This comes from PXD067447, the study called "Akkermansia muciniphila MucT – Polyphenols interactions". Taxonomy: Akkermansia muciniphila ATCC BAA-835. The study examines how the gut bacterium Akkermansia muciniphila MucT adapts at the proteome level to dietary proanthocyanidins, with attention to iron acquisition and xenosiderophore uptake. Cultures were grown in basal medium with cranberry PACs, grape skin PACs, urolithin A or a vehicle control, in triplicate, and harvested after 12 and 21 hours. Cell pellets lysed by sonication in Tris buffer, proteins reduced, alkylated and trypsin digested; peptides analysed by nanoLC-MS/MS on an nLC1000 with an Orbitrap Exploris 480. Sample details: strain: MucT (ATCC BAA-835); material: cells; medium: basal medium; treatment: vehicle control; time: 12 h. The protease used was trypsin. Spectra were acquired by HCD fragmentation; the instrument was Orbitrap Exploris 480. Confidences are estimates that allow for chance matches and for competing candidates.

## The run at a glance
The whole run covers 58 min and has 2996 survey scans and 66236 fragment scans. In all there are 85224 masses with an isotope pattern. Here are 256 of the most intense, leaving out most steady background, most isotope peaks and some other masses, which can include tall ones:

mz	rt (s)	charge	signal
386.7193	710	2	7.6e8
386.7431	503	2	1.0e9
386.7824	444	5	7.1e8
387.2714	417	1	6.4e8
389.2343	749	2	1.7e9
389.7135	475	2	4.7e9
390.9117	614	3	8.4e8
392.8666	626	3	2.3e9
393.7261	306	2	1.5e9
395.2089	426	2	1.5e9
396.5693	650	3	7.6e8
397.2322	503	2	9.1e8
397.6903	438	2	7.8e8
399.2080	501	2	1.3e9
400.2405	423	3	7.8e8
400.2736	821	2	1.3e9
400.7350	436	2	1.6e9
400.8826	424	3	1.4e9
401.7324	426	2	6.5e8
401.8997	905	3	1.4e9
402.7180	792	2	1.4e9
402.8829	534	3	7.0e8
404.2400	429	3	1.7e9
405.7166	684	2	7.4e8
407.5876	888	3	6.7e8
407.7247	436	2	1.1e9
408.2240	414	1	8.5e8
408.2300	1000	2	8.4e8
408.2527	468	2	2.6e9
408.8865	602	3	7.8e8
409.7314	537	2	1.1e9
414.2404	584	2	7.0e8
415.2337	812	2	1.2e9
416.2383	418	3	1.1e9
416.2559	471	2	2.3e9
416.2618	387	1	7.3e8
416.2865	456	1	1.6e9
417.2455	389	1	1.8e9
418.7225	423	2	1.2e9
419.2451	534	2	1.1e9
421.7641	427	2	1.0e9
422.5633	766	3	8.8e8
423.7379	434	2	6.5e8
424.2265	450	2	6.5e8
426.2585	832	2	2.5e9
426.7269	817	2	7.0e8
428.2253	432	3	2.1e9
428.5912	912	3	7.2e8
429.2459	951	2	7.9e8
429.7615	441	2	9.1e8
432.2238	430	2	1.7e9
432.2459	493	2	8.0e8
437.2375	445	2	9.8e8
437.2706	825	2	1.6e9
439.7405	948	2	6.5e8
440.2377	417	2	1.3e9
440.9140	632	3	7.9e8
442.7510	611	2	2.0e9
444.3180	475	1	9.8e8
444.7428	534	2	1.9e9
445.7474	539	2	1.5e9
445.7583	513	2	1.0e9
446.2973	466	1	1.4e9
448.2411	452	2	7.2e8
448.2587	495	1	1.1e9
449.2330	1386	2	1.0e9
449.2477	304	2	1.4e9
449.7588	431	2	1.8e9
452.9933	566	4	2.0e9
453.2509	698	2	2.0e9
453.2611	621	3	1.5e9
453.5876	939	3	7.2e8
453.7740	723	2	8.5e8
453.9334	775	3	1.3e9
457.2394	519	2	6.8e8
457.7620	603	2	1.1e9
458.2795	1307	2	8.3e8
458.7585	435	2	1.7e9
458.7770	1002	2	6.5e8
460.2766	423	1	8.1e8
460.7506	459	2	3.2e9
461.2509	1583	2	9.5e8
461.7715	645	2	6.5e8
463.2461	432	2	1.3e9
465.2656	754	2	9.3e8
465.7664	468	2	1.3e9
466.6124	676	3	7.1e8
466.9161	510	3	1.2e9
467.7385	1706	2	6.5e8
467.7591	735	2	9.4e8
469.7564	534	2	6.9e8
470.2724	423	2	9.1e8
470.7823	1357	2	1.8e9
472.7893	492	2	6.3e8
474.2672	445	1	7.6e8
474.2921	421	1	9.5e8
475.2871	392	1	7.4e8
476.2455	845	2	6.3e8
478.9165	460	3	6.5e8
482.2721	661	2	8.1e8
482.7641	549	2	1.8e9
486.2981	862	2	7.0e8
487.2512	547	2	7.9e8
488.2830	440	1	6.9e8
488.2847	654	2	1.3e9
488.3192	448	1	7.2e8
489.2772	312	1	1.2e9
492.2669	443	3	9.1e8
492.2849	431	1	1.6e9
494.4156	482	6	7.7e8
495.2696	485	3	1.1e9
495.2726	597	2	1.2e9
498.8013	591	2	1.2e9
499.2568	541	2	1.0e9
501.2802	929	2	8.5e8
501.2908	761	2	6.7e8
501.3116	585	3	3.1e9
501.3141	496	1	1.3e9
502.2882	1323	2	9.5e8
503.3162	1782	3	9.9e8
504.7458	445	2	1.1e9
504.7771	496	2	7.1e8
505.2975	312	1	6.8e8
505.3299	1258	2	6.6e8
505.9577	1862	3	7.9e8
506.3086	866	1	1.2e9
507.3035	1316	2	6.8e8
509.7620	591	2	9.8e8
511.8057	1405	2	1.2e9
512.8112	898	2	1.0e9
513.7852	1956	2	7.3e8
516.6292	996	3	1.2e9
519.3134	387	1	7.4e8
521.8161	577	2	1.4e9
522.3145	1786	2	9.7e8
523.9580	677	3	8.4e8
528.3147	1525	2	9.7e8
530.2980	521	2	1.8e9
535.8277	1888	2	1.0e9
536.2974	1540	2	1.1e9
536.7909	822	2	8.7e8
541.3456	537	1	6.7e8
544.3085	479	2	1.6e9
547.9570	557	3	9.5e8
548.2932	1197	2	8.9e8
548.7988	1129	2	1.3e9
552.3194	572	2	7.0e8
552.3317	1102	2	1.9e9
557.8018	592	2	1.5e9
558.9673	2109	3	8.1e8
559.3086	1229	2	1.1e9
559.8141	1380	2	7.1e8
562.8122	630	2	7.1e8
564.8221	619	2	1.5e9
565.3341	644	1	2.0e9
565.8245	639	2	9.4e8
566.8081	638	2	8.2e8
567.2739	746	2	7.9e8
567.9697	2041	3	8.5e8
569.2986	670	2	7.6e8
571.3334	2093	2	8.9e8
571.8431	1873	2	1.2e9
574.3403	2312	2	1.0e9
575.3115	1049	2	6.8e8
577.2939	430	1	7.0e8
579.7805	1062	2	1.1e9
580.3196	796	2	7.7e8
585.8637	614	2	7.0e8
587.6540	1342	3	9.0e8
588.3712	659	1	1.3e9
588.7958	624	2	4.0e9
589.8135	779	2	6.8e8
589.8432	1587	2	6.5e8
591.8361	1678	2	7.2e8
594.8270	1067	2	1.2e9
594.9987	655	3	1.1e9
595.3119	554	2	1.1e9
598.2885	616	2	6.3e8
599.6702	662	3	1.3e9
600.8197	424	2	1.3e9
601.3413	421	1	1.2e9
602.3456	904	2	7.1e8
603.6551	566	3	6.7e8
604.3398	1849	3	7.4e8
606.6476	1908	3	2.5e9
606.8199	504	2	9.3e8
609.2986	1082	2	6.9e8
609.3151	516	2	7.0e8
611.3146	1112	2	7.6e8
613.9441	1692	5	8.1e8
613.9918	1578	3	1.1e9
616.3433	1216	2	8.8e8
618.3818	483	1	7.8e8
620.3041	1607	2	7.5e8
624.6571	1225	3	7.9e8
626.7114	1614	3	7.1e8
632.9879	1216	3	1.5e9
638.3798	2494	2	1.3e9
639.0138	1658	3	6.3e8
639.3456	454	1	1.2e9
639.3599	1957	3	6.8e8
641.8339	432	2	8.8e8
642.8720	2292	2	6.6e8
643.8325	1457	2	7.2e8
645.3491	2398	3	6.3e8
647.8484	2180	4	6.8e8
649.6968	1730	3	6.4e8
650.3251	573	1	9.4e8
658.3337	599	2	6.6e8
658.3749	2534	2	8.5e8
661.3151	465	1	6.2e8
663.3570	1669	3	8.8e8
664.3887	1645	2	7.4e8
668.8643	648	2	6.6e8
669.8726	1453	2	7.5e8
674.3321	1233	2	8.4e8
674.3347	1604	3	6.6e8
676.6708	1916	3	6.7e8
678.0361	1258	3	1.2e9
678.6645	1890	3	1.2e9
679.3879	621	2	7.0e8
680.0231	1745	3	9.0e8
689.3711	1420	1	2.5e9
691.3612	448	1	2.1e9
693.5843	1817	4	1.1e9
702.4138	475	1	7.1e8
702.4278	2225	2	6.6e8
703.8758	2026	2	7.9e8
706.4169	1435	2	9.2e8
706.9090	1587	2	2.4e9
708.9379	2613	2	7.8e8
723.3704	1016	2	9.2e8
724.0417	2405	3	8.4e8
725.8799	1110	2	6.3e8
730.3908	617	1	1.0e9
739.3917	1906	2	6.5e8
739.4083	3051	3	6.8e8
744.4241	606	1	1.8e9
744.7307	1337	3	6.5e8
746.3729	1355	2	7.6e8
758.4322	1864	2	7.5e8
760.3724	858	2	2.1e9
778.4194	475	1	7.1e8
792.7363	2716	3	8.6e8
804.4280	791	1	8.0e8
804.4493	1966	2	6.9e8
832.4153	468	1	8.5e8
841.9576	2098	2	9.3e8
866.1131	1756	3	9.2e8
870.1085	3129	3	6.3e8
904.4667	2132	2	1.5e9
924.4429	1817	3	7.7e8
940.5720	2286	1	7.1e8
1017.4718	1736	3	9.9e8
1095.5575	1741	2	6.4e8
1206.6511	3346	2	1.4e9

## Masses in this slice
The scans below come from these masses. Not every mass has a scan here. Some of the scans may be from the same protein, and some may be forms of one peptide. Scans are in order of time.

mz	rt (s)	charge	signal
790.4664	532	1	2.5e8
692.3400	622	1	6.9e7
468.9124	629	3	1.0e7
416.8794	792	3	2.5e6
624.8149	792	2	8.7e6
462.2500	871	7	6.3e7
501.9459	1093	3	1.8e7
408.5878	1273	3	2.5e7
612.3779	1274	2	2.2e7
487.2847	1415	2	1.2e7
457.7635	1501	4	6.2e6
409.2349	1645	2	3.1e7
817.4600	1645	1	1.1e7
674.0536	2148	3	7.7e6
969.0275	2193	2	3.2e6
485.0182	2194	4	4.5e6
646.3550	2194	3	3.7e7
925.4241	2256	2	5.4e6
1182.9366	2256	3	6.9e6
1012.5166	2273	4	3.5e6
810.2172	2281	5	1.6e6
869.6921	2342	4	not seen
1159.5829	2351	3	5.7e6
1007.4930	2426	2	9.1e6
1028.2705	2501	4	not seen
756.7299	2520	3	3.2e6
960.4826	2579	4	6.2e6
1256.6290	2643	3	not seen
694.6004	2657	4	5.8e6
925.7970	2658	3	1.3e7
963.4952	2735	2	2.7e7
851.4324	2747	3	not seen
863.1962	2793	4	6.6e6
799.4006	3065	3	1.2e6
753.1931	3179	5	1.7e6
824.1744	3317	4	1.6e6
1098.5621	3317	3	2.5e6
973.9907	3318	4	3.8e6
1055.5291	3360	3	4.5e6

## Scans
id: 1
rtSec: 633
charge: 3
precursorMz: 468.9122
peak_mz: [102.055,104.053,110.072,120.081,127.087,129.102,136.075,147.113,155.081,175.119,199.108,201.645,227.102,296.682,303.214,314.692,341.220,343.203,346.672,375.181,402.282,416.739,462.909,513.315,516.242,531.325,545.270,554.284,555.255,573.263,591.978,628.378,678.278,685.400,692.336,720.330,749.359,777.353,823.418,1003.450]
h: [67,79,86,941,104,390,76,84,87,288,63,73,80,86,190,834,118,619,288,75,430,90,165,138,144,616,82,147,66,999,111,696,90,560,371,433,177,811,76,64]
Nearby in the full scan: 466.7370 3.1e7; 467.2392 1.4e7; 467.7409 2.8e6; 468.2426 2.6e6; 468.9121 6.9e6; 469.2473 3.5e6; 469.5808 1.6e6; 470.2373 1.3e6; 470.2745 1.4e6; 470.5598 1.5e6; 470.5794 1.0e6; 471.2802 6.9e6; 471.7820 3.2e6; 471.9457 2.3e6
Identified fragments:
Imm-E 102.055
Imm-F 120.081
int GP-CO 127.087
int GP 155.081
y1 175.119
int PE-CO 199.108
y3^2 201.645
int PE 227.102
y2 303.214
y5^2 314.692
y6^2 343.203
y3 402.282
y7^2 416.739
precursor-H2O^3 462.909
y4-H2O 513.315
b4 516.242
y4 531.325
a5 545.270
b5-H2O 555.255
b5 573.263
y5 628.378
y6 685.400
a6 692.336
b6 720.330
a7 749.359
b7 777.353
b9 1003.450
Call: TREEGFGPEVKR (confidence 99%)

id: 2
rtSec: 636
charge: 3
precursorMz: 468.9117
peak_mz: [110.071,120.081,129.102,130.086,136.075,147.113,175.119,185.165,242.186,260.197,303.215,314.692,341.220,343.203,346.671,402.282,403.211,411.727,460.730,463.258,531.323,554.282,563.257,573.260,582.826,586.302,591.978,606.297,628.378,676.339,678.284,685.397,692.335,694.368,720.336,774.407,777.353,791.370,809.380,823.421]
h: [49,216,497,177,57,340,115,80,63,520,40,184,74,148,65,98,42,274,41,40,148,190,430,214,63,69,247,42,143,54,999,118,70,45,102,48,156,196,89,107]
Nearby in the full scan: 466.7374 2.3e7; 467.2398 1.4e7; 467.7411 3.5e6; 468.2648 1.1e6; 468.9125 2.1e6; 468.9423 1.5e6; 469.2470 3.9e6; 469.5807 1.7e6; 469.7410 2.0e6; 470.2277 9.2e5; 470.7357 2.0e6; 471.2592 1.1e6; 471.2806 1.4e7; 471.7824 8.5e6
The same precursor as scan 1 and at about the same time. Shared peaks include scan 1's y1, y2, y3, y4, y5, y5^2, y6 and y6^2.
Identified fragments:
Imm-F 120.081
y1 175.119
y2 303.215
y5^2 314.692
y6^2 343.203
y3 402.282
y4 531.323
b5 573.260
y5 628.378
y6 685.397
a6 692.335
b6 720.336
b7 777.353
Call: TREEGFGPEVKR (confidence 99%)

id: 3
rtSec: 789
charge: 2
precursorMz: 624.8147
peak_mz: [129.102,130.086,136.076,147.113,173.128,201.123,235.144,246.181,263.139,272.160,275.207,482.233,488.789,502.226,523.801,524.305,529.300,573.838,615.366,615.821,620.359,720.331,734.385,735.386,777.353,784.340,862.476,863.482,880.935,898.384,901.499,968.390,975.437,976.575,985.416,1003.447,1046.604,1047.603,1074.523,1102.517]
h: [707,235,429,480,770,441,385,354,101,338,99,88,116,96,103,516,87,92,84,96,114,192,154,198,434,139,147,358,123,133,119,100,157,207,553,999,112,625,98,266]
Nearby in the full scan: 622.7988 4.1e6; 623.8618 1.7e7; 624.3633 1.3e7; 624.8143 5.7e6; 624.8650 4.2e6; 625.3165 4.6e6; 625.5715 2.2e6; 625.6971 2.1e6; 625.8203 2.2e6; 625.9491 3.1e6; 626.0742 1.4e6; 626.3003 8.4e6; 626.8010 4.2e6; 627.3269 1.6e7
Relative to scan 2, the neutral mass is about 156.10 Da lighter. The peaks in common include that scan's b6 and b7. Shifted by that mass: that scan's y2 to 147.113 (y1 here), y3 to 246.181 (y2 here), y6 to 529.300 (y5 here).
Identified fragments:
y1-H2O 129.102
y1-NH3 130.086
y1 147.113
y2 246.181
b9^2 502.226
y5 529.300
b6 720.331
b7 777.353
b9 1003.447
a10 1074.523
b10 1102.517
Call: TREEGFGPEVK (confidence 90%)
Probably co-isolated: TVALKDSWAKK, 2+, precursor 623.86. Ions: b2 201.123, b3 272.160, y2 275.207, y6 734.385, y7 862.476, y9 1046.604

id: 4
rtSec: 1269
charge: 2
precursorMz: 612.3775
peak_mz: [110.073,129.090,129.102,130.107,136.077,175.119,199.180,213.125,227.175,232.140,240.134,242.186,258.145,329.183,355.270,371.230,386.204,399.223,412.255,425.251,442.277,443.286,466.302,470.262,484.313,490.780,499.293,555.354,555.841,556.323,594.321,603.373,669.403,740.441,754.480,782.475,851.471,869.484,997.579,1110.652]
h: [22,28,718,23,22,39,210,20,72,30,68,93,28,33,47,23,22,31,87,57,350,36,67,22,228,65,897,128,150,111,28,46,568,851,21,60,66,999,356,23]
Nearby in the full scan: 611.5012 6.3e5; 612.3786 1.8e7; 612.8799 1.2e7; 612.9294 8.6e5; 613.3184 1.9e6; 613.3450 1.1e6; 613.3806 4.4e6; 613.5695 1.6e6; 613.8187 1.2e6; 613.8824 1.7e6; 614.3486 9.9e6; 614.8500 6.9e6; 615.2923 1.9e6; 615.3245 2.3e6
Identified fragments:
y1 175.119
a2 199.180
b2 227.175
y2 232.140
int KE-H2O 240.134
int LK 242.186
int KE 258.145
int KEA 329.183
b3 355.270
int LKE 371.230
int KEAG 386.204
y4-NH3 425.251
y4 442.277
b4-H2O 466.302
b4 484.313
y10-NH3^2 490.780
y10^2 499.293
b5 555.354
y11^2 555.841
precursor-H2O^2 603.373
y8 740.441
a8 754.480
b8 782.475
y9-H2O 851.471
y9 869.484
y10 997.579
Call: LLKEAGGIPLGR (confidence 99%)

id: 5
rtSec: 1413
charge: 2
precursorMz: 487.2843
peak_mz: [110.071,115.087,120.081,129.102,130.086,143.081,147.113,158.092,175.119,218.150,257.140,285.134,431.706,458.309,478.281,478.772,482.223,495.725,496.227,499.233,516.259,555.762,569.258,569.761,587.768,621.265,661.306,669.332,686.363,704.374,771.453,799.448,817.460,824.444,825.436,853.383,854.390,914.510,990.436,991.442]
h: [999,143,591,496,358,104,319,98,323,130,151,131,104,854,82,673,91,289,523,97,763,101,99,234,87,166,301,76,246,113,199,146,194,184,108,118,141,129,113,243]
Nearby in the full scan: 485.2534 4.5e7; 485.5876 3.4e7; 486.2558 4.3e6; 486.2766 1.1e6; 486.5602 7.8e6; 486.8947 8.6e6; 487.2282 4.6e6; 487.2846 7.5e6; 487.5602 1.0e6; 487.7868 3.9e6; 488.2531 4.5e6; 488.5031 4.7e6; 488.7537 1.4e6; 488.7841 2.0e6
Identified fragments:
y1-NH3 158.092
y1 175.119
y4 458.309
precursor-H2O^2 478.281
precursor-NH3^2 478.772
b4-NH3 499.233
b4 516.259
b6-NH3 669.332
b6 686.363
y6 704.374
a7 771.453
b7 799.448
y7 817.460
Call: RLMDLGIR (confidence 99%)

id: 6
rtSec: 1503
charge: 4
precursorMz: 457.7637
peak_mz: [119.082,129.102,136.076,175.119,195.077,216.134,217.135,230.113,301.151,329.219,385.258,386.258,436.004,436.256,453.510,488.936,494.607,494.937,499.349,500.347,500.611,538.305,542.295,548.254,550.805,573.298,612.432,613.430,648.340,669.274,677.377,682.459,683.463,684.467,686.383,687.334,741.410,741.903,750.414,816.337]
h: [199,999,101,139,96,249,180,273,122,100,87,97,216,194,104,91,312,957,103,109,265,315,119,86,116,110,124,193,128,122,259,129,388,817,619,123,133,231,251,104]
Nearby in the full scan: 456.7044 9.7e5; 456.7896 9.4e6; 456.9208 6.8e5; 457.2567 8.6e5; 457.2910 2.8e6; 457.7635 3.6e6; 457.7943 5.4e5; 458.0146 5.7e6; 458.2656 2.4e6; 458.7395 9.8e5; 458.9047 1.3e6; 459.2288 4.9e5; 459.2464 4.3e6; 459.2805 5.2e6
Identified fragments:
y1 175.119
b2 216.134
b3 329.219
y14^4 436.004
y14^4 13C 436.256
precursor-NH3^4 453.510
y12^3 500.611
y13^3 538.305
y8^2 550.805
y11-H2O^2 677.377
y11^2 686.383
y12-H2O^2 741.410
y12-NH3^2 741.903
y12^2 750.414
Call: SKIQGTLAQWRDRLR (confidence 90%)

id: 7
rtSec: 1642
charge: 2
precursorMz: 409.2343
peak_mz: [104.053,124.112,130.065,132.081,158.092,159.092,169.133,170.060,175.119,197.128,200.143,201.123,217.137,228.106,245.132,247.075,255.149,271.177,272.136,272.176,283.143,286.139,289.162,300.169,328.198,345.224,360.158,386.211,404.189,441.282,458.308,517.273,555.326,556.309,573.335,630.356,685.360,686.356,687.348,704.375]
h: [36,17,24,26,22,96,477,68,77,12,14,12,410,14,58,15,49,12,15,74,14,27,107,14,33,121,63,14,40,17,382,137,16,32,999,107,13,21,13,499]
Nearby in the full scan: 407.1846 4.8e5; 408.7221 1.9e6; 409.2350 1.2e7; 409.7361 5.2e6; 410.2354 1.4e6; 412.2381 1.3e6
Against scan 5, this peptide measures about 156.10 Da lighter. Shared peaks include scan 5's y1, y4 and y6. Shifted by that mass: scan 5's b4 to 360.158 (b3 here).
Identified fragments:
Imm-M 104.053
y1-NH3 158.092
y1 175.119
a2 217.137
b2 245.132
int MD 247.075
y2-NH3 271.177
int DLG 286.139
y3-NH3 328.198
y3 345.224
b3 360.158
y4-NH3 441.282
y4 458.308
y5-H2O 555.326
y5-NH3 556.309
y5 573.335
y6-NH3 687.348
y6 704.375
Call: LMDLGIR (confidence 99%)

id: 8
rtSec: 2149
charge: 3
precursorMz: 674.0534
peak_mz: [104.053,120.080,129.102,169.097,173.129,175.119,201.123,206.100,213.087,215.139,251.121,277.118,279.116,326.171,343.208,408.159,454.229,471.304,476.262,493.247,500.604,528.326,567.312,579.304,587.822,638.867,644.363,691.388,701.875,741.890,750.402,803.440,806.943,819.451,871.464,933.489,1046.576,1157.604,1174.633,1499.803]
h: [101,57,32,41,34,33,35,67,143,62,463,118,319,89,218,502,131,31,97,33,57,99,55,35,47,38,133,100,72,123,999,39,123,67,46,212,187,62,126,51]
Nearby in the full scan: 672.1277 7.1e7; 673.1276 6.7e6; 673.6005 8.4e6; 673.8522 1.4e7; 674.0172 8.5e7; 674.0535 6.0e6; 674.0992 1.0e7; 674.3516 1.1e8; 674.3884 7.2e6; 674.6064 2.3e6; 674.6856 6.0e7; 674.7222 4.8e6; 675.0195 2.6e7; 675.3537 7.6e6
Identified fragments:
y1-H2O 129.102
y11^2 638.867
Call: LLSPYVAPYDATSIRLLK (confidence 60%)
Probably co-isolated: MFEIPDIQLNQYGKPAR, 3+, precursor 674.01. Ions: y1 175.119, b2 279.116, y3 343.208, b3 408.159, y4 471.304, y5 528.326, y6 691.388, y7 819.451, y8 933.489, y9 1046.576, y10 1174.633, y13 1499.803

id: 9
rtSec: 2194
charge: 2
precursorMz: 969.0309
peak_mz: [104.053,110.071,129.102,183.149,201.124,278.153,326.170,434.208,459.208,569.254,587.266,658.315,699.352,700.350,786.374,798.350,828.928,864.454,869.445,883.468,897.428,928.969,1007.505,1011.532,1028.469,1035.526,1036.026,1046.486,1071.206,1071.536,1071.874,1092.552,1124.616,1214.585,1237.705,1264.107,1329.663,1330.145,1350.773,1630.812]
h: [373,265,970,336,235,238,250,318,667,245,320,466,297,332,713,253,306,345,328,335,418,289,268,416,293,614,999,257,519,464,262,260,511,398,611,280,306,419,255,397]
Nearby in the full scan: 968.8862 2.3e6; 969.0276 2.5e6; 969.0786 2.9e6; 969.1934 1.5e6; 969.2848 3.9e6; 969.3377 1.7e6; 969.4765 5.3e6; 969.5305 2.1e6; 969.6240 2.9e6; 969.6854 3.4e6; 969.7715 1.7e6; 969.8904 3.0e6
Identified fragments:
Imm-H 110.071
y1-H2O 129.102
b2 201.124
b6-H2O 569.254
b6 587.266
y6 699.352
b7 700.350
y8 883.468
y9 1011.532
y10 1124.616
y11 1237.705
y12 1350.773
Call: TVEDAAILLQAISGHDRK (confidence 90%)

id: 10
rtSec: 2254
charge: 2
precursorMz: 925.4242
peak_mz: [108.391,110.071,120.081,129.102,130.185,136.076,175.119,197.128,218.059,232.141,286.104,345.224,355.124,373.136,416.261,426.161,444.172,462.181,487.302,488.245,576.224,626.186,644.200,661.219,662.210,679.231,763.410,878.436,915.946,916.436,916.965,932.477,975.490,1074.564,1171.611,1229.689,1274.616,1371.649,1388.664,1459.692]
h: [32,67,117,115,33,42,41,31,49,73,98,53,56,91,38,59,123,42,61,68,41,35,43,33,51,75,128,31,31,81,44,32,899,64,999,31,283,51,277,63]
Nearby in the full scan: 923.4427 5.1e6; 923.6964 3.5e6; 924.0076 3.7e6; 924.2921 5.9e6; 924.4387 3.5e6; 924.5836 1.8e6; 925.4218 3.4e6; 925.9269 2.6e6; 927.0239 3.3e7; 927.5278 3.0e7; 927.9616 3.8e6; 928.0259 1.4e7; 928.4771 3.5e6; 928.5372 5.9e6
Identified fragments:
Imm-F 120.081
y1 175.119
int PV 197.128
int NC 218.059
y2 232.141
b3-H2O 286.104
y3 345.224
b4-H2O 373.136
y4 416.261
b5-H2O 444.172
b5 462.181
y5 487.302
y9^2 488.245
b6 576.224
b7-H2O 661.219
b7-NH3 662.210
b7 679.231
y7 763.410
y8 878.436
y9 975.490
y10 1074.564
y11 1171.611
y12 1274.616
y13-NH3 1371.649
y13 1388.664
y14 1459.692
Call: DSTSANCPVPDFEAALGR (confidence 99%)

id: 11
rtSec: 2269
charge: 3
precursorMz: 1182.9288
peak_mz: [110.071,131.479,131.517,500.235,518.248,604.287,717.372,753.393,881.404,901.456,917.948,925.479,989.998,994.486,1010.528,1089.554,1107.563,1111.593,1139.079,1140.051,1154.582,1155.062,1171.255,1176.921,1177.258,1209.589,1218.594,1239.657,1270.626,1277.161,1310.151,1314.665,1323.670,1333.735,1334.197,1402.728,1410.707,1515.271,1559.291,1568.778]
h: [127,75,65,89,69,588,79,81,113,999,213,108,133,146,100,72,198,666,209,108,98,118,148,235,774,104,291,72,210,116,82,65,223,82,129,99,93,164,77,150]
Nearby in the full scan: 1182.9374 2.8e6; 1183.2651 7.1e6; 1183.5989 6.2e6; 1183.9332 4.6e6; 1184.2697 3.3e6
Identified fragments:
Imm-H 110.071
b5-H2O 500.235
b5 518.248
y5 604.287
y6 717.372
int PEHLIY 753.393
b8 881.404
y8 901.456
y17^2 917.948
b16^2 925.479
b17^2 989.998
b9 994.486
b10-H2O 1089.554
b10 1107.563
y10 1111.593
y21^2 1139.079
b21^2 1154.582
precursor-H2O^3 1176.921
precursor-NH3^3 1177.258
b22-H2O^2 1209.589
b22^2 1218.594
y11 1239.657
b11 1270.626
y23^2 1277.161
b24-H2O^2 1314.665
b24^2 1323.670
y13 1410.707
y27^2 1515.271
y15 1568.778
Call: ETSLSPEHLIYPVFVHEGTGNQPIPSLPGC[Propionamide]TR (confidence 35%)

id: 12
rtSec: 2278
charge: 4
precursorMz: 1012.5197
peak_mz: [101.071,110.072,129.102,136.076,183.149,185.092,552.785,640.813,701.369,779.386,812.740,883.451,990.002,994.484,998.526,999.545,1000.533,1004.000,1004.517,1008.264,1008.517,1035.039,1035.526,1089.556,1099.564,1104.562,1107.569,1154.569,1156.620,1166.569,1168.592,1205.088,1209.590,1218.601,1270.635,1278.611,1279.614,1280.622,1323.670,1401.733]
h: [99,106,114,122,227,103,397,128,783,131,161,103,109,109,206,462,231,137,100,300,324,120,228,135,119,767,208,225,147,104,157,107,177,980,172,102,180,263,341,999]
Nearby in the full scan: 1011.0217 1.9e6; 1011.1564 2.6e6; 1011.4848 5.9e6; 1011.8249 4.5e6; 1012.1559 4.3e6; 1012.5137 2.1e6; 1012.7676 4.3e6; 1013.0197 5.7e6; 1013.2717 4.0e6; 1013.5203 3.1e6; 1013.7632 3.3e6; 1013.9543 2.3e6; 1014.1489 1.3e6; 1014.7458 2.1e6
Identified fragments:
Imm-Q 101.071
Imm-H 110.072
y1-H2O 129.102
Imm-Y 136.076
int SP 185.092
y9^2 552.785
y12^2 701.369
b22^3 812.740
b17^2 990.002
b9 994.484
precursor-NH3^4 1008.264
precursor-NH3^4 13C 1008.517
y19^2 1035.039
b10-H2O 1089.556
y20^2 1099.564
y9 1104.562
b10 1107.569
b21^2 1154.569
b22-H2O^2 1209.590
b22^2 1218.601
b11 1270.635
b24^2 1323.670
y12 1401.733
Call: ETSLSPEHLIYPVFVHEGTGNQPIPSLPGC[Propionamide]TRWSVK (confidence 35%)

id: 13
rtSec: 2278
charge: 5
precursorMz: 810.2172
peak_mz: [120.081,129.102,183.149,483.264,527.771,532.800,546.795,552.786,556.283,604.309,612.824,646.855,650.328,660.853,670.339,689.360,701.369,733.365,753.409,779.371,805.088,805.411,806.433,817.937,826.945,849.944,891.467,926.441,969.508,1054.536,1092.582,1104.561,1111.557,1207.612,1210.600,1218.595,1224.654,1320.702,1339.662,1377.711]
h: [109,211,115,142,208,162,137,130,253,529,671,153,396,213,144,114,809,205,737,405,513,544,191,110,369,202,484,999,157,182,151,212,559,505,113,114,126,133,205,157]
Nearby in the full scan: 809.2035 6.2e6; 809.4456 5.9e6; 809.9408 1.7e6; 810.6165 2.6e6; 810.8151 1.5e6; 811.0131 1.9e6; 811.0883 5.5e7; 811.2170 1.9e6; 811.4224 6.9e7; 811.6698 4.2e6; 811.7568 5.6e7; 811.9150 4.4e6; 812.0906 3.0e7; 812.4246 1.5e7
Identified fragments:
Imm-F 120.081
y1-H2O 129.102
y9^2 552.786
y12^2 701.369
y20^3 733.365
y14^2 806.433
y9 1104.561
b22^2 1218.595
Call: ETSLSPEHLIYPVFVHEGTGNQPIPSLPGC[Propionamide]TRWSVK (confidence 35%)

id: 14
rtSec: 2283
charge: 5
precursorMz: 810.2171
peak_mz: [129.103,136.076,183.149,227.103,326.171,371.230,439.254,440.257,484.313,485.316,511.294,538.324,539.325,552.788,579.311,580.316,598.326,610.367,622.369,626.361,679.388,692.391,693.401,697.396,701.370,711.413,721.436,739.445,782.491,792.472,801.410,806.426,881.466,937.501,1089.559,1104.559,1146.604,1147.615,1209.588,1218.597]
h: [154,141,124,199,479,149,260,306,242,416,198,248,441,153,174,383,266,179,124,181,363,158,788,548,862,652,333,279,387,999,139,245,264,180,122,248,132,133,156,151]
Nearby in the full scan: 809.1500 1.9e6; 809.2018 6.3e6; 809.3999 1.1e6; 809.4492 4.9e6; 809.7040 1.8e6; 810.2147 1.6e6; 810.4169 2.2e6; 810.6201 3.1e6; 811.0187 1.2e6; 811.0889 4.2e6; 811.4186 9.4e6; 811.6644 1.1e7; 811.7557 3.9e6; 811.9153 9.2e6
Identified fragments:
y1-H2O 129.103
Imm-Y 136.076
y9^2 552.788
y12^2 701.370
y14^2 806.426
b10-H2O 1089.559
y9 1104.559
b22-H2O^2 1209.588
b22^2 1218.597
Call: ETSLSPEHLIYPVFVHEGTGNQPIPSLPGC[Propionamide]TRWSVK (confidence 35%)

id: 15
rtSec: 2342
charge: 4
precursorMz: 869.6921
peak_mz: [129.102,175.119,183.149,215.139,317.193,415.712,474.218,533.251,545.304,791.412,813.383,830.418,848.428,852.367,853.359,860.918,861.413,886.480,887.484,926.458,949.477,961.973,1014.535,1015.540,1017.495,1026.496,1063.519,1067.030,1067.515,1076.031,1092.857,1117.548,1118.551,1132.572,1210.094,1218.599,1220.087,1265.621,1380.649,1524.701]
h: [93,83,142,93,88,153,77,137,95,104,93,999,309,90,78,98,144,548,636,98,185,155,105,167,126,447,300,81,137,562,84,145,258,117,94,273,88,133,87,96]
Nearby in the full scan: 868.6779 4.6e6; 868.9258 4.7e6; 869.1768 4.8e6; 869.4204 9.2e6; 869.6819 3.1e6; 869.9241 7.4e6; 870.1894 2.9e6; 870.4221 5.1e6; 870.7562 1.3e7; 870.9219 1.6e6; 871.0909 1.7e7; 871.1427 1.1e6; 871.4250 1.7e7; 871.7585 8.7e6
Identified fragments:
y1 175.119
y8^2 415.712
y5 533.251
y8 830.418
b22^2 1218.599
y12-NH3 1265.621
Call: ETSLSPEHLIYPVFVHEGTGNQPIPSLPGCTR (confidence 60%)
Probably co-isolated: LTGSDFCQPMLDIAAR, 2+, precursor 869.42. Ions: b2 215.139, y3 317.193, b5 474.218, y5 545.304, y8 886.480, y9 1014.535, y10 1117.548

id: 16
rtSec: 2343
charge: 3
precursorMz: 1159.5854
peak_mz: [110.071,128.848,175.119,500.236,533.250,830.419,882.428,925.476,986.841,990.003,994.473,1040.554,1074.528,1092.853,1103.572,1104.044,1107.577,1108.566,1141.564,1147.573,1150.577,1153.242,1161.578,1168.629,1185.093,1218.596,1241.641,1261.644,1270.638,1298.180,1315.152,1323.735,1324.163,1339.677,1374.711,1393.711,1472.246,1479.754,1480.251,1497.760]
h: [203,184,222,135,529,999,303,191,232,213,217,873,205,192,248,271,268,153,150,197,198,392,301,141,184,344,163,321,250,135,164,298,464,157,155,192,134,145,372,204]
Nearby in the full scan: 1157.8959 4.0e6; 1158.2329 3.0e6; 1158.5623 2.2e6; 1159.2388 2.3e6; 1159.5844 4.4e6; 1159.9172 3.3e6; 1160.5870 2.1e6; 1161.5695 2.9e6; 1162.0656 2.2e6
Identified fragments:
Imm-H 110.071
y1 175.119
b5-H2O 500.236
y5 533.250
y8 830.419
y17^2 882.428
b16^2 925.476
b17^2 990.003
b9 994.473
y10 1040.554
y21^2 1103.572
b10 1107.577
precursor-H2O^3 1153.242
y11 1168.629
y22^2 1185.093
b22^2 1218.596
y23^2 1241.641
b11 1270.638
y24^2 1298.180
b24-NH3^2 1315.152
y13 1339.677
b27^2 1472.246
y27^2 1479.754
y27^2 13C 1480.251
y15 1497.760
Call: ETSLSPEHLIYPVFVHEGTGNQPIPSLPGCTR with an M+1 precursor (confidence 90%)

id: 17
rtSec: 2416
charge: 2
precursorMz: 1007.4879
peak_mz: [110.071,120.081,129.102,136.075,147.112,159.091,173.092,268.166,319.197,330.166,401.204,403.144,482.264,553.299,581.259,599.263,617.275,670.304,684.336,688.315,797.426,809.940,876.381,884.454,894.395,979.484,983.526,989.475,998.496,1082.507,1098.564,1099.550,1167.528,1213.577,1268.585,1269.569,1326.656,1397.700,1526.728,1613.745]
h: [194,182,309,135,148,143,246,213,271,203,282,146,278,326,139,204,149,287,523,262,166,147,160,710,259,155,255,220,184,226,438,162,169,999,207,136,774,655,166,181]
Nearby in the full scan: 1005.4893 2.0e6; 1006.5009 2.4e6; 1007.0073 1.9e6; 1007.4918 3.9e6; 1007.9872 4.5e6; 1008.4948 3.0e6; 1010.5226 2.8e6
Identified fragments:
y1-H2O 129.102
Imm-Y 136.075
y1 147.112
b2 173.092
b3-H2O 268.166
y3 319.197
int TLD 330.166
b4 401.204
int DSEA 403.144
y4 482.264
y5 553.299
b6-H2O 599.263
b6 617.275
b7-H2O 670.304
y6 684.336
b7 688.315
y7 797.426
y8 884.454
y9 983.526
precursor-H2O^2 998.496
y10 1098.564
y11 1213.577
y12 1326.656
y13 1397.700
y14 1526.728
y15 1613.745
Call: ATLDSEALDDVSIMAYTAK (confidence 99%)

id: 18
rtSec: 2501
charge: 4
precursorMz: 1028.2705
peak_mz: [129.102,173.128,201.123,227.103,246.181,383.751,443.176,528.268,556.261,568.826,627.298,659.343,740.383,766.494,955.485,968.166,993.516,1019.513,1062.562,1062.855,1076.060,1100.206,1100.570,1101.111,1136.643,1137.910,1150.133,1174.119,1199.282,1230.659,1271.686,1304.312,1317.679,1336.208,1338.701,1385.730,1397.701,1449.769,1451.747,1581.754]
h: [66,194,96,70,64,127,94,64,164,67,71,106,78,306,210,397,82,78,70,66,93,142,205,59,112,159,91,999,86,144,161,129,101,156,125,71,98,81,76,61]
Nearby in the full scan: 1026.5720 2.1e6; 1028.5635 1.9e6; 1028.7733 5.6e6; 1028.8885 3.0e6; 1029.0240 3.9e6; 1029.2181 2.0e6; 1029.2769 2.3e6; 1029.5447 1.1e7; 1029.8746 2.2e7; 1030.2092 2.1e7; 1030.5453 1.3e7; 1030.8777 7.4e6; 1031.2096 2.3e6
Identified fragments:
y1-H2O 129.102
a2 173.128
b2 201.123
y2 246.181
y12^2 659.343
y12 1317.679
Call: TVEDAAILLQAISGHDRKDSTSANCPVPDFEAALGRDVK (confidence 60%)

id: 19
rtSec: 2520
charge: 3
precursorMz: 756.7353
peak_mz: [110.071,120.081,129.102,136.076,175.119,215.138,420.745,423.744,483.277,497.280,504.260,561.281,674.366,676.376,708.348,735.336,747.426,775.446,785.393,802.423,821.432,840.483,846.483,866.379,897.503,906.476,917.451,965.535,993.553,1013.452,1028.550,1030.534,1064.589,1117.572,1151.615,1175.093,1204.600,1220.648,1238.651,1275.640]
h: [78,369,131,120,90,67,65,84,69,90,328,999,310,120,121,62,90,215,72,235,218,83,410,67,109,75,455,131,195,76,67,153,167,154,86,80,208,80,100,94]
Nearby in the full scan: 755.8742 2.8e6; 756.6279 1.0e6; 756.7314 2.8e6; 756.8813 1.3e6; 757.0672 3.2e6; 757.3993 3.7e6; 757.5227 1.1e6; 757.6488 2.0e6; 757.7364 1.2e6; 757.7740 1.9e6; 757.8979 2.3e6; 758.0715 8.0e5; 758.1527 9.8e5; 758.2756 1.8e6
Identified fragments:
Imm-F 120.081
Imm-Y 136.076
y1 175.119
b8^2 423.744
b9^2 497.280
y4 504.260
y5 561.281
y6 674.366
b6 676.376
b7 775.446
y7-NH3 785.393
y7 802.423
b8 846.483
y8 917.451
b9 993.553
y9 1030.534
b10 1064.589
y10 1117.572
b11 1151.615
y11 1204.600
b12-H2O 1220.648
b12 1238.651
y12 1275.640
Call: VSRYGLVAFASSLDQIGPMTR (confidence 99%)

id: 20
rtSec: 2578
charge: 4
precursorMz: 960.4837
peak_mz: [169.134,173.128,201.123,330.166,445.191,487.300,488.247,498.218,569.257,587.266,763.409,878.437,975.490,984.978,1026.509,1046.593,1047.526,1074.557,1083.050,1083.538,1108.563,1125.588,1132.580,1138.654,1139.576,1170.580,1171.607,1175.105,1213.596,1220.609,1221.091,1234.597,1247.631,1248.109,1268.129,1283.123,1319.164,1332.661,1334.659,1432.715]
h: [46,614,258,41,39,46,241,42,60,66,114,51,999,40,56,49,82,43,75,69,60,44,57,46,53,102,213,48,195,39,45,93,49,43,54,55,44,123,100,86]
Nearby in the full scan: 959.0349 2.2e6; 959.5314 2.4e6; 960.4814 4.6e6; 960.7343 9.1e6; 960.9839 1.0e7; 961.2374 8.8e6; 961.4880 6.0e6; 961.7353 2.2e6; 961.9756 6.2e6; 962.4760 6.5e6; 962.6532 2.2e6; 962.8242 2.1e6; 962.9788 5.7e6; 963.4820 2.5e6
Identified fragments:
a2 173.128
b2 201.123
b3 330.166
b4 445.191
y5 487.300
y9^2 488.247
b5-H2O 498.218
b6-H2O 569.257
b6 587.266
y7 763.409
y8 878.437
y9 975.490
y10 1074.557
y31^3 1108.563
y33^3 1170.580
y11 1171.607
y34^3 1213.596
b24^2 1247.631
b25^2 1334.659
b27^2 1432.715
Call: TVEDAAILLQAISGHDRKDSTSANC[Propionamide]PVPDFEAALGR (confidence 35%)

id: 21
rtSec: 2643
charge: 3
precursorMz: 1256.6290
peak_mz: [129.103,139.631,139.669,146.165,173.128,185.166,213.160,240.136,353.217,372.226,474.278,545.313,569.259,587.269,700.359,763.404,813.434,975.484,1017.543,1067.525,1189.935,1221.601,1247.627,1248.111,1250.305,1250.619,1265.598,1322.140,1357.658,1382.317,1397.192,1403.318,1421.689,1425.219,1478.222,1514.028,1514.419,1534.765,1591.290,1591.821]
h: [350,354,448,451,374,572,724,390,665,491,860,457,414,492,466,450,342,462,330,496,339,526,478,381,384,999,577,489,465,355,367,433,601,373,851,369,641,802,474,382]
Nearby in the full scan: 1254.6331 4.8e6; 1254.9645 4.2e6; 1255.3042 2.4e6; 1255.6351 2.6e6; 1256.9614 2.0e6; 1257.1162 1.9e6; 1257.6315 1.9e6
Identified fragments:
a2 173.128
b6-H2O 569.259
b6 587.269
b7 700.359
y7 763.404
b8 813.434
y9 975.484
b19^2 1017.543
y20^2 1067.525
b24^2 1247.627
precursor-H2O^3 1250.619
y24^2 1265.598
y25^2 1322.140
y26^2 1357.658
b27^2 1397.192
y27^2 1421.689
y28^2 1478.222
y29^2 1534.765
y30^2 1591.290
Call: TVEDAAILLQAISGHDRKDSTSANCPVPDFEAALGR (confidence 90%)

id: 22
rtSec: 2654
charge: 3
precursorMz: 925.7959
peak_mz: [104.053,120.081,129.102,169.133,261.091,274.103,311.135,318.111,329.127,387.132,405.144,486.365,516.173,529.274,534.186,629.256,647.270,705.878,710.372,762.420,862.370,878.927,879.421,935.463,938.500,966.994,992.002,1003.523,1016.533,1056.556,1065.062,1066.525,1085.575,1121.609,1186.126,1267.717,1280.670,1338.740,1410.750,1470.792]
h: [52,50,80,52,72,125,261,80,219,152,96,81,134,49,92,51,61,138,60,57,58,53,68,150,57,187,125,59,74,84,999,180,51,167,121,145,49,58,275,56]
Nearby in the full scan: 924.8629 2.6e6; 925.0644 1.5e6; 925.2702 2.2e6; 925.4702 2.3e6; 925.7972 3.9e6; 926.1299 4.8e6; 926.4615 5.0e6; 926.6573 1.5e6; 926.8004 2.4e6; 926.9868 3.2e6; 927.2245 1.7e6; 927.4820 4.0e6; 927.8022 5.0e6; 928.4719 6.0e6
Identified fragments:
Imm-M 104.053
Imm-F 120.081
y1-H2O 129.102
int ME 261.091
b3 274.103
int GME 318.111
b4-H2O 387.132
b4 405.144
y4 486.365
b5-H2O 516.173
int PVGFQ 529.274
b5 534.186
b6-H2O 629.256
b6 647.270
y16^2 966.994
y17^2 1016.533
y18^2 1065.062
y19^2 1121.609
y20^2 1186.126
y10 1267.717
y11 1338.740
Call: ESGMELPVGFQMMAPHFREDLLLK (confidence 90%)

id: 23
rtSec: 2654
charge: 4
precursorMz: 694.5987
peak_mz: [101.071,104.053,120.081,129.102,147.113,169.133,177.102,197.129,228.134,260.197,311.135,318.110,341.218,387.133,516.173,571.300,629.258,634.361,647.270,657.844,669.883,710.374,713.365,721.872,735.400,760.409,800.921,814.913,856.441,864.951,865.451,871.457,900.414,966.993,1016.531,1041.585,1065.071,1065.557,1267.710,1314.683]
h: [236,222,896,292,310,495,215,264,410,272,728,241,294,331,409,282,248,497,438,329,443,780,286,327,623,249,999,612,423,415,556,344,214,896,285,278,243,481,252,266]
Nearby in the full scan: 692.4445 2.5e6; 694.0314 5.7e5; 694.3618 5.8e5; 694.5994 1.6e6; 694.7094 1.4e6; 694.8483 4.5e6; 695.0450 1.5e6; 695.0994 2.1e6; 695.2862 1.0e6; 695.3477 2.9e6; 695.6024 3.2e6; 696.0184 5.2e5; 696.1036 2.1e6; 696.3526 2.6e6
Same neutral mass as scan 22, at another charge and at about the same time. Shared peaks include scan 22's b6, y10, y16^2 and y17^2.
Identified fragments:
Imm-Q 101.071
Imm-M 104.053
Imm-F 120.081
y1-H2O 129.102
y1 147.113
int PV-CO 169.133
int PV 197.129
y2 260.197
int GME 318.110
b4-H2O 387.133
b5-H2O 516.173
b6-H2O 629.258
y10^2 634.361
b6 647.270
y11^2 669.883
y18^3 710.374
y12^2 735.400
y13^2 800.921
y14-NH3^2 856.441
y14^2 864.951
y14^2 13C 865.451
b9 900.414
y16^2 966.993
y17^2 1016.531
y10 1267.710
Call: ESGMELPVGFQMMAPHFREDLLLK (confidence 90%)
Probably co-isolated: AGVLLWQGESPLAWVDGKR, 3+, precursor 694.71. Ions: b3 228.134, b4 341.218, y6 760.409, y9 1041.585, y12 1314.683

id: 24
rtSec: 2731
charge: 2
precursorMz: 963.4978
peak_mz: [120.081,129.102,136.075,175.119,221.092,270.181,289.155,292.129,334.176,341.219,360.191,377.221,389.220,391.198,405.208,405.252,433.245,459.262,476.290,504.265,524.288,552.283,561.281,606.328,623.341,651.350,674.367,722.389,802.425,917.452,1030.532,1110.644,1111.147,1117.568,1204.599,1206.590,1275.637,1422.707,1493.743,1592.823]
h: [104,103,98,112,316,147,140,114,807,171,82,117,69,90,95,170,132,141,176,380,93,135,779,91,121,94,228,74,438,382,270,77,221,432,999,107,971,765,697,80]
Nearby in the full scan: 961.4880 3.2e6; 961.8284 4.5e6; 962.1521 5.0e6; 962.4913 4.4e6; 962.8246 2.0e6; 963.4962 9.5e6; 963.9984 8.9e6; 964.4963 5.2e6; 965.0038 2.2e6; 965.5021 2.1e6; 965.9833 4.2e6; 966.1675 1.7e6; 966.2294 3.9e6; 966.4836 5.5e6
Against scan 19, this peptide measures about 342.20 Da lighter. Shared peaks include scan 19's y5, y6, y7, y8, y9, y10, y11 and y12. Moved by the same mass: scan 19's b6 to 334.176 (b3 here), b7 to 433.245 (b4 here), b9 to 651.350 (b6 here), b10 to 722.389 (b7 here).
Identified fragments:
Imm-F 120.081
Imm-Y 136.075
y1 175.119
b2 221.092
int GLV 270.181
b3 334.176
int GLVA 341.219
int VAFA 389.220
a4 405.252
b4 433.245
y4 504.265
y5 561.281
b6 651.350
y6 674.367
b7 722.389
y7 802.425
y8 917.452
y9 1030.532
y10 1117.568
y11 1204.599
y12 1275.637
y14 1493.743
y15 1592.823
Call: YGLVAFASSLDQIGPMTR (confidence 99%)

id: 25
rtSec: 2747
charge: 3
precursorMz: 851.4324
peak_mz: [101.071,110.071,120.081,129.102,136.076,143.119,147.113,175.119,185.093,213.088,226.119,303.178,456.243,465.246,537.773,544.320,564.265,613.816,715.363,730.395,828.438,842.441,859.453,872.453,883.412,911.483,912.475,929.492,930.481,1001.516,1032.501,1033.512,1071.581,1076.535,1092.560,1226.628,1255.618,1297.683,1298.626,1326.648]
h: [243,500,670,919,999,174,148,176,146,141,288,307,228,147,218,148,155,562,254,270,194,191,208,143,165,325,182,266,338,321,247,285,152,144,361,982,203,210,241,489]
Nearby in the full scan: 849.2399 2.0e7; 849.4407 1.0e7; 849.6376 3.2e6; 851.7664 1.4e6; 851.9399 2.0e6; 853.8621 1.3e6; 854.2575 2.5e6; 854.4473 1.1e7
Identified fragments:
Imm-Q 101.071
Imm-Y 136.076
y1 175.119
int PQ 226.119
y2 303.178
b9-H2O^2 456.243
b9^2 465.246
b10-H2O^2 537.773
y4 544.320
y10^2 613.816
b7 715.363
y5 730.395
b8 828.438
y6 859.453
b9-H2O 911.483
b9-NH3 912.475
b9 929.492
y7 930.481
y8 1001.516
b10 1092.560
y10 1226.628
b11 1255.618
y11 1297.683
b12 1326.648
Call: RAGADMILTYYAPQAAEWLQQR (confidence 99%)

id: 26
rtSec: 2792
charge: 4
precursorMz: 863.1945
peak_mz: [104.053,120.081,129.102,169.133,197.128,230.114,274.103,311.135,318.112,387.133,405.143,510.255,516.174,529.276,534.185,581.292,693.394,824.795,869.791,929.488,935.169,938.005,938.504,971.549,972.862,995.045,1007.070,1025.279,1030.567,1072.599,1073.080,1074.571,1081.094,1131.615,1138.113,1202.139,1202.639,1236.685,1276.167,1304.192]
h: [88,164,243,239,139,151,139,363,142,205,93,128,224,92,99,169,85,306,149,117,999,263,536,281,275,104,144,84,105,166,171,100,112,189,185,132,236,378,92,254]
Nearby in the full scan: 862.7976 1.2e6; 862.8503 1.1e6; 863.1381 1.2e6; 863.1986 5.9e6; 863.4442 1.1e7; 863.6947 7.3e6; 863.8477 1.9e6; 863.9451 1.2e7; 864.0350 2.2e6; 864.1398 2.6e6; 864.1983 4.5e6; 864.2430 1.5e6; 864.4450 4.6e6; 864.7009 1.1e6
Compared with scan 22, this peptide measures about 674.38 Da heavier. Shared peaks include that scan's b3, b4 and b5. Moved by the same mass, divided by the ion's charge: that scan's y16^2 to 1304.192 (y23^2 here).
Identified fragments:
Imm-M 104.053
Imm-F 120.081
y1-H2O 129.102
int PV-CO 169.133
int PV 197.128
b3 274.103
int GME 318.112
b4-H2O 387.133
b4 405.143
b5-H2O 516.174
int PVGFQ 529.276
b5 534.185
y7 693.394
y23^3 869.791
y25^3 935.169
y17^2 971.549
y26^3 972.862
y18^2 1007.070
y19^2 1072.599
y20^2 1138.113
y21^2 1202.139
y21^2 13C 1202.639
y23^2 1304.192
Call: ESGMELPVGFQMMAPHFREDLLLKTGFALGK (confidence 90%)

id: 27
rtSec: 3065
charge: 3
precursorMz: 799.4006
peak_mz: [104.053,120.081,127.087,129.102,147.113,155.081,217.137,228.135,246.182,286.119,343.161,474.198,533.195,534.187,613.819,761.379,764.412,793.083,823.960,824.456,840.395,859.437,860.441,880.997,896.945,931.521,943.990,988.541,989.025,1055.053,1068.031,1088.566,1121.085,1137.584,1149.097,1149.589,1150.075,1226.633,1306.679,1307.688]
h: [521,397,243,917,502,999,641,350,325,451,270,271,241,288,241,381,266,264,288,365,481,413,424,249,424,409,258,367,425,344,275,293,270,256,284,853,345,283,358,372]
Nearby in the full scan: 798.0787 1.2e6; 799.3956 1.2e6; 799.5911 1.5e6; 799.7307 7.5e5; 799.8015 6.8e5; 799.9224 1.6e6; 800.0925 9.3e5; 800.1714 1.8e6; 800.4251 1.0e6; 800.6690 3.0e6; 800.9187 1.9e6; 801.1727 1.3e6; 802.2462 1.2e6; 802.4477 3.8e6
Against scan 25, this peptide measures about 156.10 Da lighter. The peaks in common include scan 25's y6, y10 and y10^2.
Identified fragments:
Imm-M 104.053
y10^2 613.819
y6 859.437
y6 13C 860.441
y10 1226.633
Call: AGADMILTYYAPQAAEWLQQR (confidence 60%); alternatively NFMIQSRNGGSSWTKPEDITK (confidence 10%)

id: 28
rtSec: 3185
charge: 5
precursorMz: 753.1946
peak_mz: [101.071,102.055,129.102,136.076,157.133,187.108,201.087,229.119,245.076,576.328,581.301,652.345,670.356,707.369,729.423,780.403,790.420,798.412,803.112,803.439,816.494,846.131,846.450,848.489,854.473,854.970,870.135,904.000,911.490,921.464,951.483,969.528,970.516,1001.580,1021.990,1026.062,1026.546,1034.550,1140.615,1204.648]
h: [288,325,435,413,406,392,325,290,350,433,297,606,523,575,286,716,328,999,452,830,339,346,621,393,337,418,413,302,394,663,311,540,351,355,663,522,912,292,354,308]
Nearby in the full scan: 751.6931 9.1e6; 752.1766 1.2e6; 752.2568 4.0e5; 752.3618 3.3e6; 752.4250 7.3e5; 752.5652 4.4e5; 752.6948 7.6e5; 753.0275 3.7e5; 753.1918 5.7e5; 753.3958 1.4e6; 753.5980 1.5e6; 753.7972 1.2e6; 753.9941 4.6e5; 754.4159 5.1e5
Identified fragments:
Imm-Q 101.071
a1 102.055
y1-H2O 129.102
Imm-Y 136.076
b2 201.087
int LD 229.119
int DE 245.076
y5 576.328
b5-H2O 581.301
b6-H2O 652.345
b6 670.356
y6 707.369
b7-H2O 780.403
y14^2 790.420
b7 798.412
y22^3 803.112
y15^2 854.473
y15^2 13C 854.970
y16^2 904.000
b8 911.490
y8 921.464
y17^2 969.528
y18^2 1026.062
y9 1034.550
Call: EALREAQLDEAEGADILMVKPATLYLDVMAAMRK (confidence 90%)

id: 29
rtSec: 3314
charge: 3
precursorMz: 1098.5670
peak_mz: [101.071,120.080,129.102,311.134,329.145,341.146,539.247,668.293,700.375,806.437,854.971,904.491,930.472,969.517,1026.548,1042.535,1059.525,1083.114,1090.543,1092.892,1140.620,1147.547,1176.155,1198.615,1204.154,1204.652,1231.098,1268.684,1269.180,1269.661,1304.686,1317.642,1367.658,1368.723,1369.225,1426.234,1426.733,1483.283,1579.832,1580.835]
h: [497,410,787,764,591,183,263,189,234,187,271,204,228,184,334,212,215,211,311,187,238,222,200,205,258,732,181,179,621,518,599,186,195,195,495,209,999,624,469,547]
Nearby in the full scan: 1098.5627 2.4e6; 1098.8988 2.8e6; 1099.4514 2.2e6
Identified fragments:
Imm-Q 101.071
y1-H2O 129.102
b3-H2O 311.134
b3 329.145
b5-H2O 539.247
b6-H2O 668.293
y7 806.437
y17^2 969.517
y22^2 1204.154
y22^2 13C 1204.652
y23^2 1268.684
y23^2 13C 1269.180
y25^2 1368.723
y25^2 13C 1369.225
y26^2 1426.234
y26^2 13C 1426.733
y14 1579.832
y14 13C 1580.835
Call: EAQLDEAEGADILMVKPATLYLDVMAAMRK with an M+1 precursor (confidence 90%)

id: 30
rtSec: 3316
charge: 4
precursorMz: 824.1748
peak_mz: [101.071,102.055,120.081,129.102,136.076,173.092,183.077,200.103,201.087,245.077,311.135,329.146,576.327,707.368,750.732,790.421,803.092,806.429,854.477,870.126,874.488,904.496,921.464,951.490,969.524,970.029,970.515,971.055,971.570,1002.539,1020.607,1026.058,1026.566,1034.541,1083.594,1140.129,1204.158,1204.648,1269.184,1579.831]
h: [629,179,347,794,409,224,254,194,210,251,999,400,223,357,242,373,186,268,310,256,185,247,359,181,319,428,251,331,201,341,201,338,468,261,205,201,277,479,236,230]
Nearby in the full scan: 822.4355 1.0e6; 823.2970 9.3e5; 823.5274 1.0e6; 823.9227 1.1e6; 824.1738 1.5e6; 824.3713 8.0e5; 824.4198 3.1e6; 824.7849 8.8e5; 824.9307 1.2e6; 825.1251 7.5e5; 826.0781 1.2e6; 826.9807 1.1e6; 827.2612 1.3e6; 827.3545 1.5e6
Identified fragments:
Imm-Q 101.071
a1 102.055
y1-H2O 129.102
Imm-Y 136.076
a2 173.092
b2-H2O 183.077
int AQ 200.103
b2 201.087
int DE 245.077
b3-H2O 311.135
b3 329.146
y5 576.327
y6 707.368
y14^2 790.421
y22^3 803.092
y7 806.429
y15^2 854.477
y8 921.464
y17^2 969.524
y17^2 13C 970.029
y18^2 1026.058
y18^2 13C 1026.566
y9 1034.541
y20^2 1140.129
y22^2 1204.158
y14 1579.831
Call: EAQLDEAEGADILMVKPATLYLDVMAAMRK with an M+1 precursor (confidence 90%)

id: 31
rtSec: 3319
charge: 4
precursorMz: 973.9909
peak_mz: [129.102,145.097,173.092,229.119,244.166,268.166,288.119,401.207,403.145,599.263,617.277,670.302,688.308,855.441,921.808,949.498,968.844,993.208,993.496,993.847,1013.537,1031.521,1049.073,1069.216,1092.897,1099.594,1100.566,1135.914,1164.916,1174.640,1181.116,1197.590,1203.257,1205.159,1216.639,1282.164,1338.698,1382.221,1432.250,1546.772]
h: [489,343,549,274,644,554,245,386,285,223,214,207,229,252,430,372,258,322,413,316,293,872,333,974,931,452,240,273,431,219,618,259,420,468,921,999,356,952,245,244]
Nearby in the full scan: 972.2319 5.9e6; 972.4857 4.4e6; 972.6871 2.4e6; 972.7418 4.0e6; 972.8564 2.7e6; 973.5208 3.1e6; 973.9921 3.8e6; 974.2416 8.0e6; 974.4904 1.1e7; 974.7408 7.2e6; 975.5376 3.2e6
Relative to scan 17, the neutral mass is about 1878.97 Da heavier. The peaks in common include that scan's b2, b4, b6 and b7.
Identified fragments:
y1-H2O 129.102
a2 145.097
b2 173.092
int LD 229.119
y2 244.166
b3-H2O 268.166
int SEA 288.119
b4 401.207
int DSEA 403.145
b6-H2O 599.263
b6 617.277
b7-H2O 670.302
b7 688.308
y26^3 921.808
y18^2 949.498
y19^2 1013.537
y29^3 1031.521
y20^2 1049.073
y30^3 1069.216
y31^3 1092.897
y21^2 1099.594
y32^3 1135.914
y33^3 1164.916
y22^2 1181.116
y34^3 1203.257
y23^2 1216.639
y24^2 1282.164
y25^2 1338.698
y26^2 1382.221
y29^2 1546.772
Call: ATLDSEALDDVSIMAYTAKYASALYGPFRGALESAPK (confidence 90%)

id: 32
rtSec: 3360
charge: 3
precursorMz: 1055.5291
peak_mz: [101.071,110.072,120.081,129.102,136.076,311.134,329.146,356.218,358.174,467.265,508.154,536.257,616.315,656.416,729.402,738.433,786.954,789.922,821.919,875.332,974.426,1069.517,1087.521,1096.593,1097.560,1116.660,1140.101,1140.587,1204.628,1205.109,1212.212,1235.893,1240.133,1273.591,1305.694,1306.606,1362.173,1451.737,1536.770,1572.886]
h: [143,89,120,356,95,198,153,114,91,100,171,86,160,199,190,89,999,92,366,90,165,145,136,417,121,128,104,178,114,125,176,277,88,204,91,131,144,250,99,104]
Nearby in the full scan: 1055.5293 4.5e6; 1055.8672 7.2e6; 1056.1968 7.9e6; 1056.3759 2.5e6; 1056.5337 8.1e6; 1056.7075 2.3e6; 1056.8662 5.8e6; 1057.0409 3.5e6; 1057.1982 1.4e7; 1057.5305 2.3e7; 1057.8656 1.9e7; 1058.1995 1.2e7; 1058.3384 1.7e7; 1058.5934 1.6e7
Identified fragments:
Imm-Q 101.071
Imm-Y 136.076
b3-H2O 311.134
b3 329.146
y9 1069.517
y21^2 1140.101
y22^2 1204.628
y23^2 1240.133
y25^2 1362.173
y13 1451.737
Call: EAQLDEAEGADILMVKPATLYLDVMAAMR (confidence 90%)

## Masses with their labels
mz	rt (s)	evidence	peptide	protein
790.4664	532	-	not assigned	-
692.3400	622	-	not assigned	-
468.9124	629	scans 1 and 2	TREEGFGPEVKR	gatA
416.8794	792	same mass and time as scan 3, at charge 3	TREEGFGPEVK	gatA
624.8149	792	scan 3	TREEGFGPEVK	gatA
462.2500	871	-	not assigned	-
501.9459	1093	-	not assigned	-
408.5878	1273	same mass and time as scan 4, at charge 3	LLKEAGGIPLGR	gatA
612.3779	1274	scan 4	LLKEAGGIPLGR	gatA
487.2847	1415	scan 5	RLMDLGIR	Delta-aminolevulinic acid dehydratase (B2UMJ2)
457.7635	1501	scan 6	SKIQGTLAQWRDRLR	gatA
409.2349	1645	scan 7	LMDLGIR	Delta-aminolevulinic acid dehydratase (B2UMJ2)
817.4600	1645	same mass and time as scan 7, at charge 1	LMDLGIR	Delta-aminolevulinic acid dehydratase (B2UMJ2)
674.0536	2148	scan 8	LLSPYVAPYDATSIRLLK (uncertain)	gatA, if the peptide is right
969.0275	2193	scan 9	TVEDAAILLQAISGHDRK	gatA
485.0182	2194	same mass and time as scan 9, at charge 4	TVEDAAILLQAISGHDRK	gatA
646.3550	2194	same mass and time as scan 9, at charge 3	TVEDAAILLQAISGHDRK	gatA
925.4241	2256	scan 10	DSTSANCPVPDFEAALGR	gatA
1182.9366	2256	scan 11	ETSLSPEHLIYPVFVHEGTGNQPIPSLPGC[Propionamide]TR (only a guess)	Delta-aminolevulinic acid dehydratase (B2UMJ2), if the peptide is right
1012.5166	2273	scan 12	ETSLSPEHLIYPVFVHEGTGNQPIPSLPGC[Propionamide]TRWSVK (only a guess)	Delta-aminolevulinic acid dehydratase (B2UMJ2), if the peptide is right
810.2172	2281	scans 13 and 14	ETSLSPEHLIYPVFVHEGTGNQPIPSLPGC[Propionamide]TRWSVK (only a guess)	Delta-aminolevulinic acid dehydratase (B2UMJ2), if the peptide is right
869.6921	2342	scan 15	ETSLSPEHLIYPVFVHEGTGNQPIPSLPGCTR (uncertain)	Delta-aminolevulinic acid dehydratase (B2UMJ2), if the peptide is right
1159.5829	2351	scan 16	ETSLSPEHLIYPVFVHEGTGNQPIPSLPGCTR with an M+1 precursor	Delta-aminolevulinic acid dehydratase (B2UMJ2)
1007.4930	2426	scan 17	ATLDSEALDDVSIMAYTAK	Delta-aminolevulinic acid dehydratase (B2UMJ2)
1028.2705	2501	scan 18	TVEDAAILLQAISGHDRKDSTSANCPVPDFEAALGRDVK (uncertain)	gatA, if the peptide is right
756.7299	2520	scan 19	VSRYGLVAFASSLDQIGPMTR	gatA
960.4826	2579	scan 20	TVEDAAILLQAISGHDRKDSTSANC[Propionamide]PVPDFEAALGR (only a guess)	gatA, if the peptide is right
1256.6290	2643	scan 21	TVEDAAILLQAISGHDRKDSTSANCPVPDFEAALGR	gatA
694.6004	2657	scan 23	ESGMELPVGFQMMAPHFREDLLLK	gatA
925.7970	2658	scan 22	ESGMELPVGFQMMAPHFREDLLLK	gatA
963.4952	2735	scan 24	YGLVAFASSLDQIGPMTR	gatA
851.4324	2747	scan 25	RAGADMILTYYAPQAAEWLQQR	Delta-aminolevulinic acid dehydratase (B2UMJ2)
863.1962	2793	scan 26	ESGMELPVGFQMMAPHFREDLLLKTGFALGK	gatA
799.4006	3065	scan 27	AGADMILTYYAPQAAEWLQQR (uncertain)	Delta-aminolevulinic acid dehydratase (B2UMJ2), if the peptide is right
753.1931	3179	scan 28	EALREAQLDEAEGADILMVKPATLYLDVMAAMRK	Delta-aminolevulinic acid dehydratase (B2UMJ2)
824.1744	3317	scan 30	EAQLDEAEGADILMVKPATLYLDVMAAMRK with an M+1 precursor	Delta-aminolevulinic acid dehydratase (B2UMJ2)
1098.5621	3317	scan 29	EAQLDEAEGADILMVKPATLYLDVMAAMRK with an M+1 precursor	Delta-aminolevulinic acid dehydratase (B2UMJ2)
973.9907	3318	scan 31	ATLDSEALDDVSIMAYTAKYASALYGPFRGALESAPK	Delta-aminolevulinic acid dehydratase (B2UMJ2)
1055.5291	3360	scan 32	EAQLDEAEGADILMVKPATLYLDVMAAMR	Delta-aminolevulinic acid dehydratase (B2UMJ2)

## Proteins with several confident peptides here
- Scans 1, 2, 3, 4, 6, 9, 10, 19, 21, 22, 23, 24 and 26: 11 peptides of Glutamyl-tRNA(Gln) amidotransferase subunit A (gatA, B2UMP4). These scans cover residues 2-16, 102-113, 190-246, 338-349 and 440-470 of its 470 residues. Scans 8, 18 and 20 may belong here too.
- Scans 5, 7, 16, 17, 25, 28, 29, 30, 31 and 32: 9 peptides of Delta-aminolevulinic acid dehydratase (Amuc_1730, B2UMJ2). These scans cover residues 23-54, 66-73, 183-219, 235-268 and 310-331 of its 331 residues. Scans 11, 12, 13, 14, 15 and 27 may belong here too.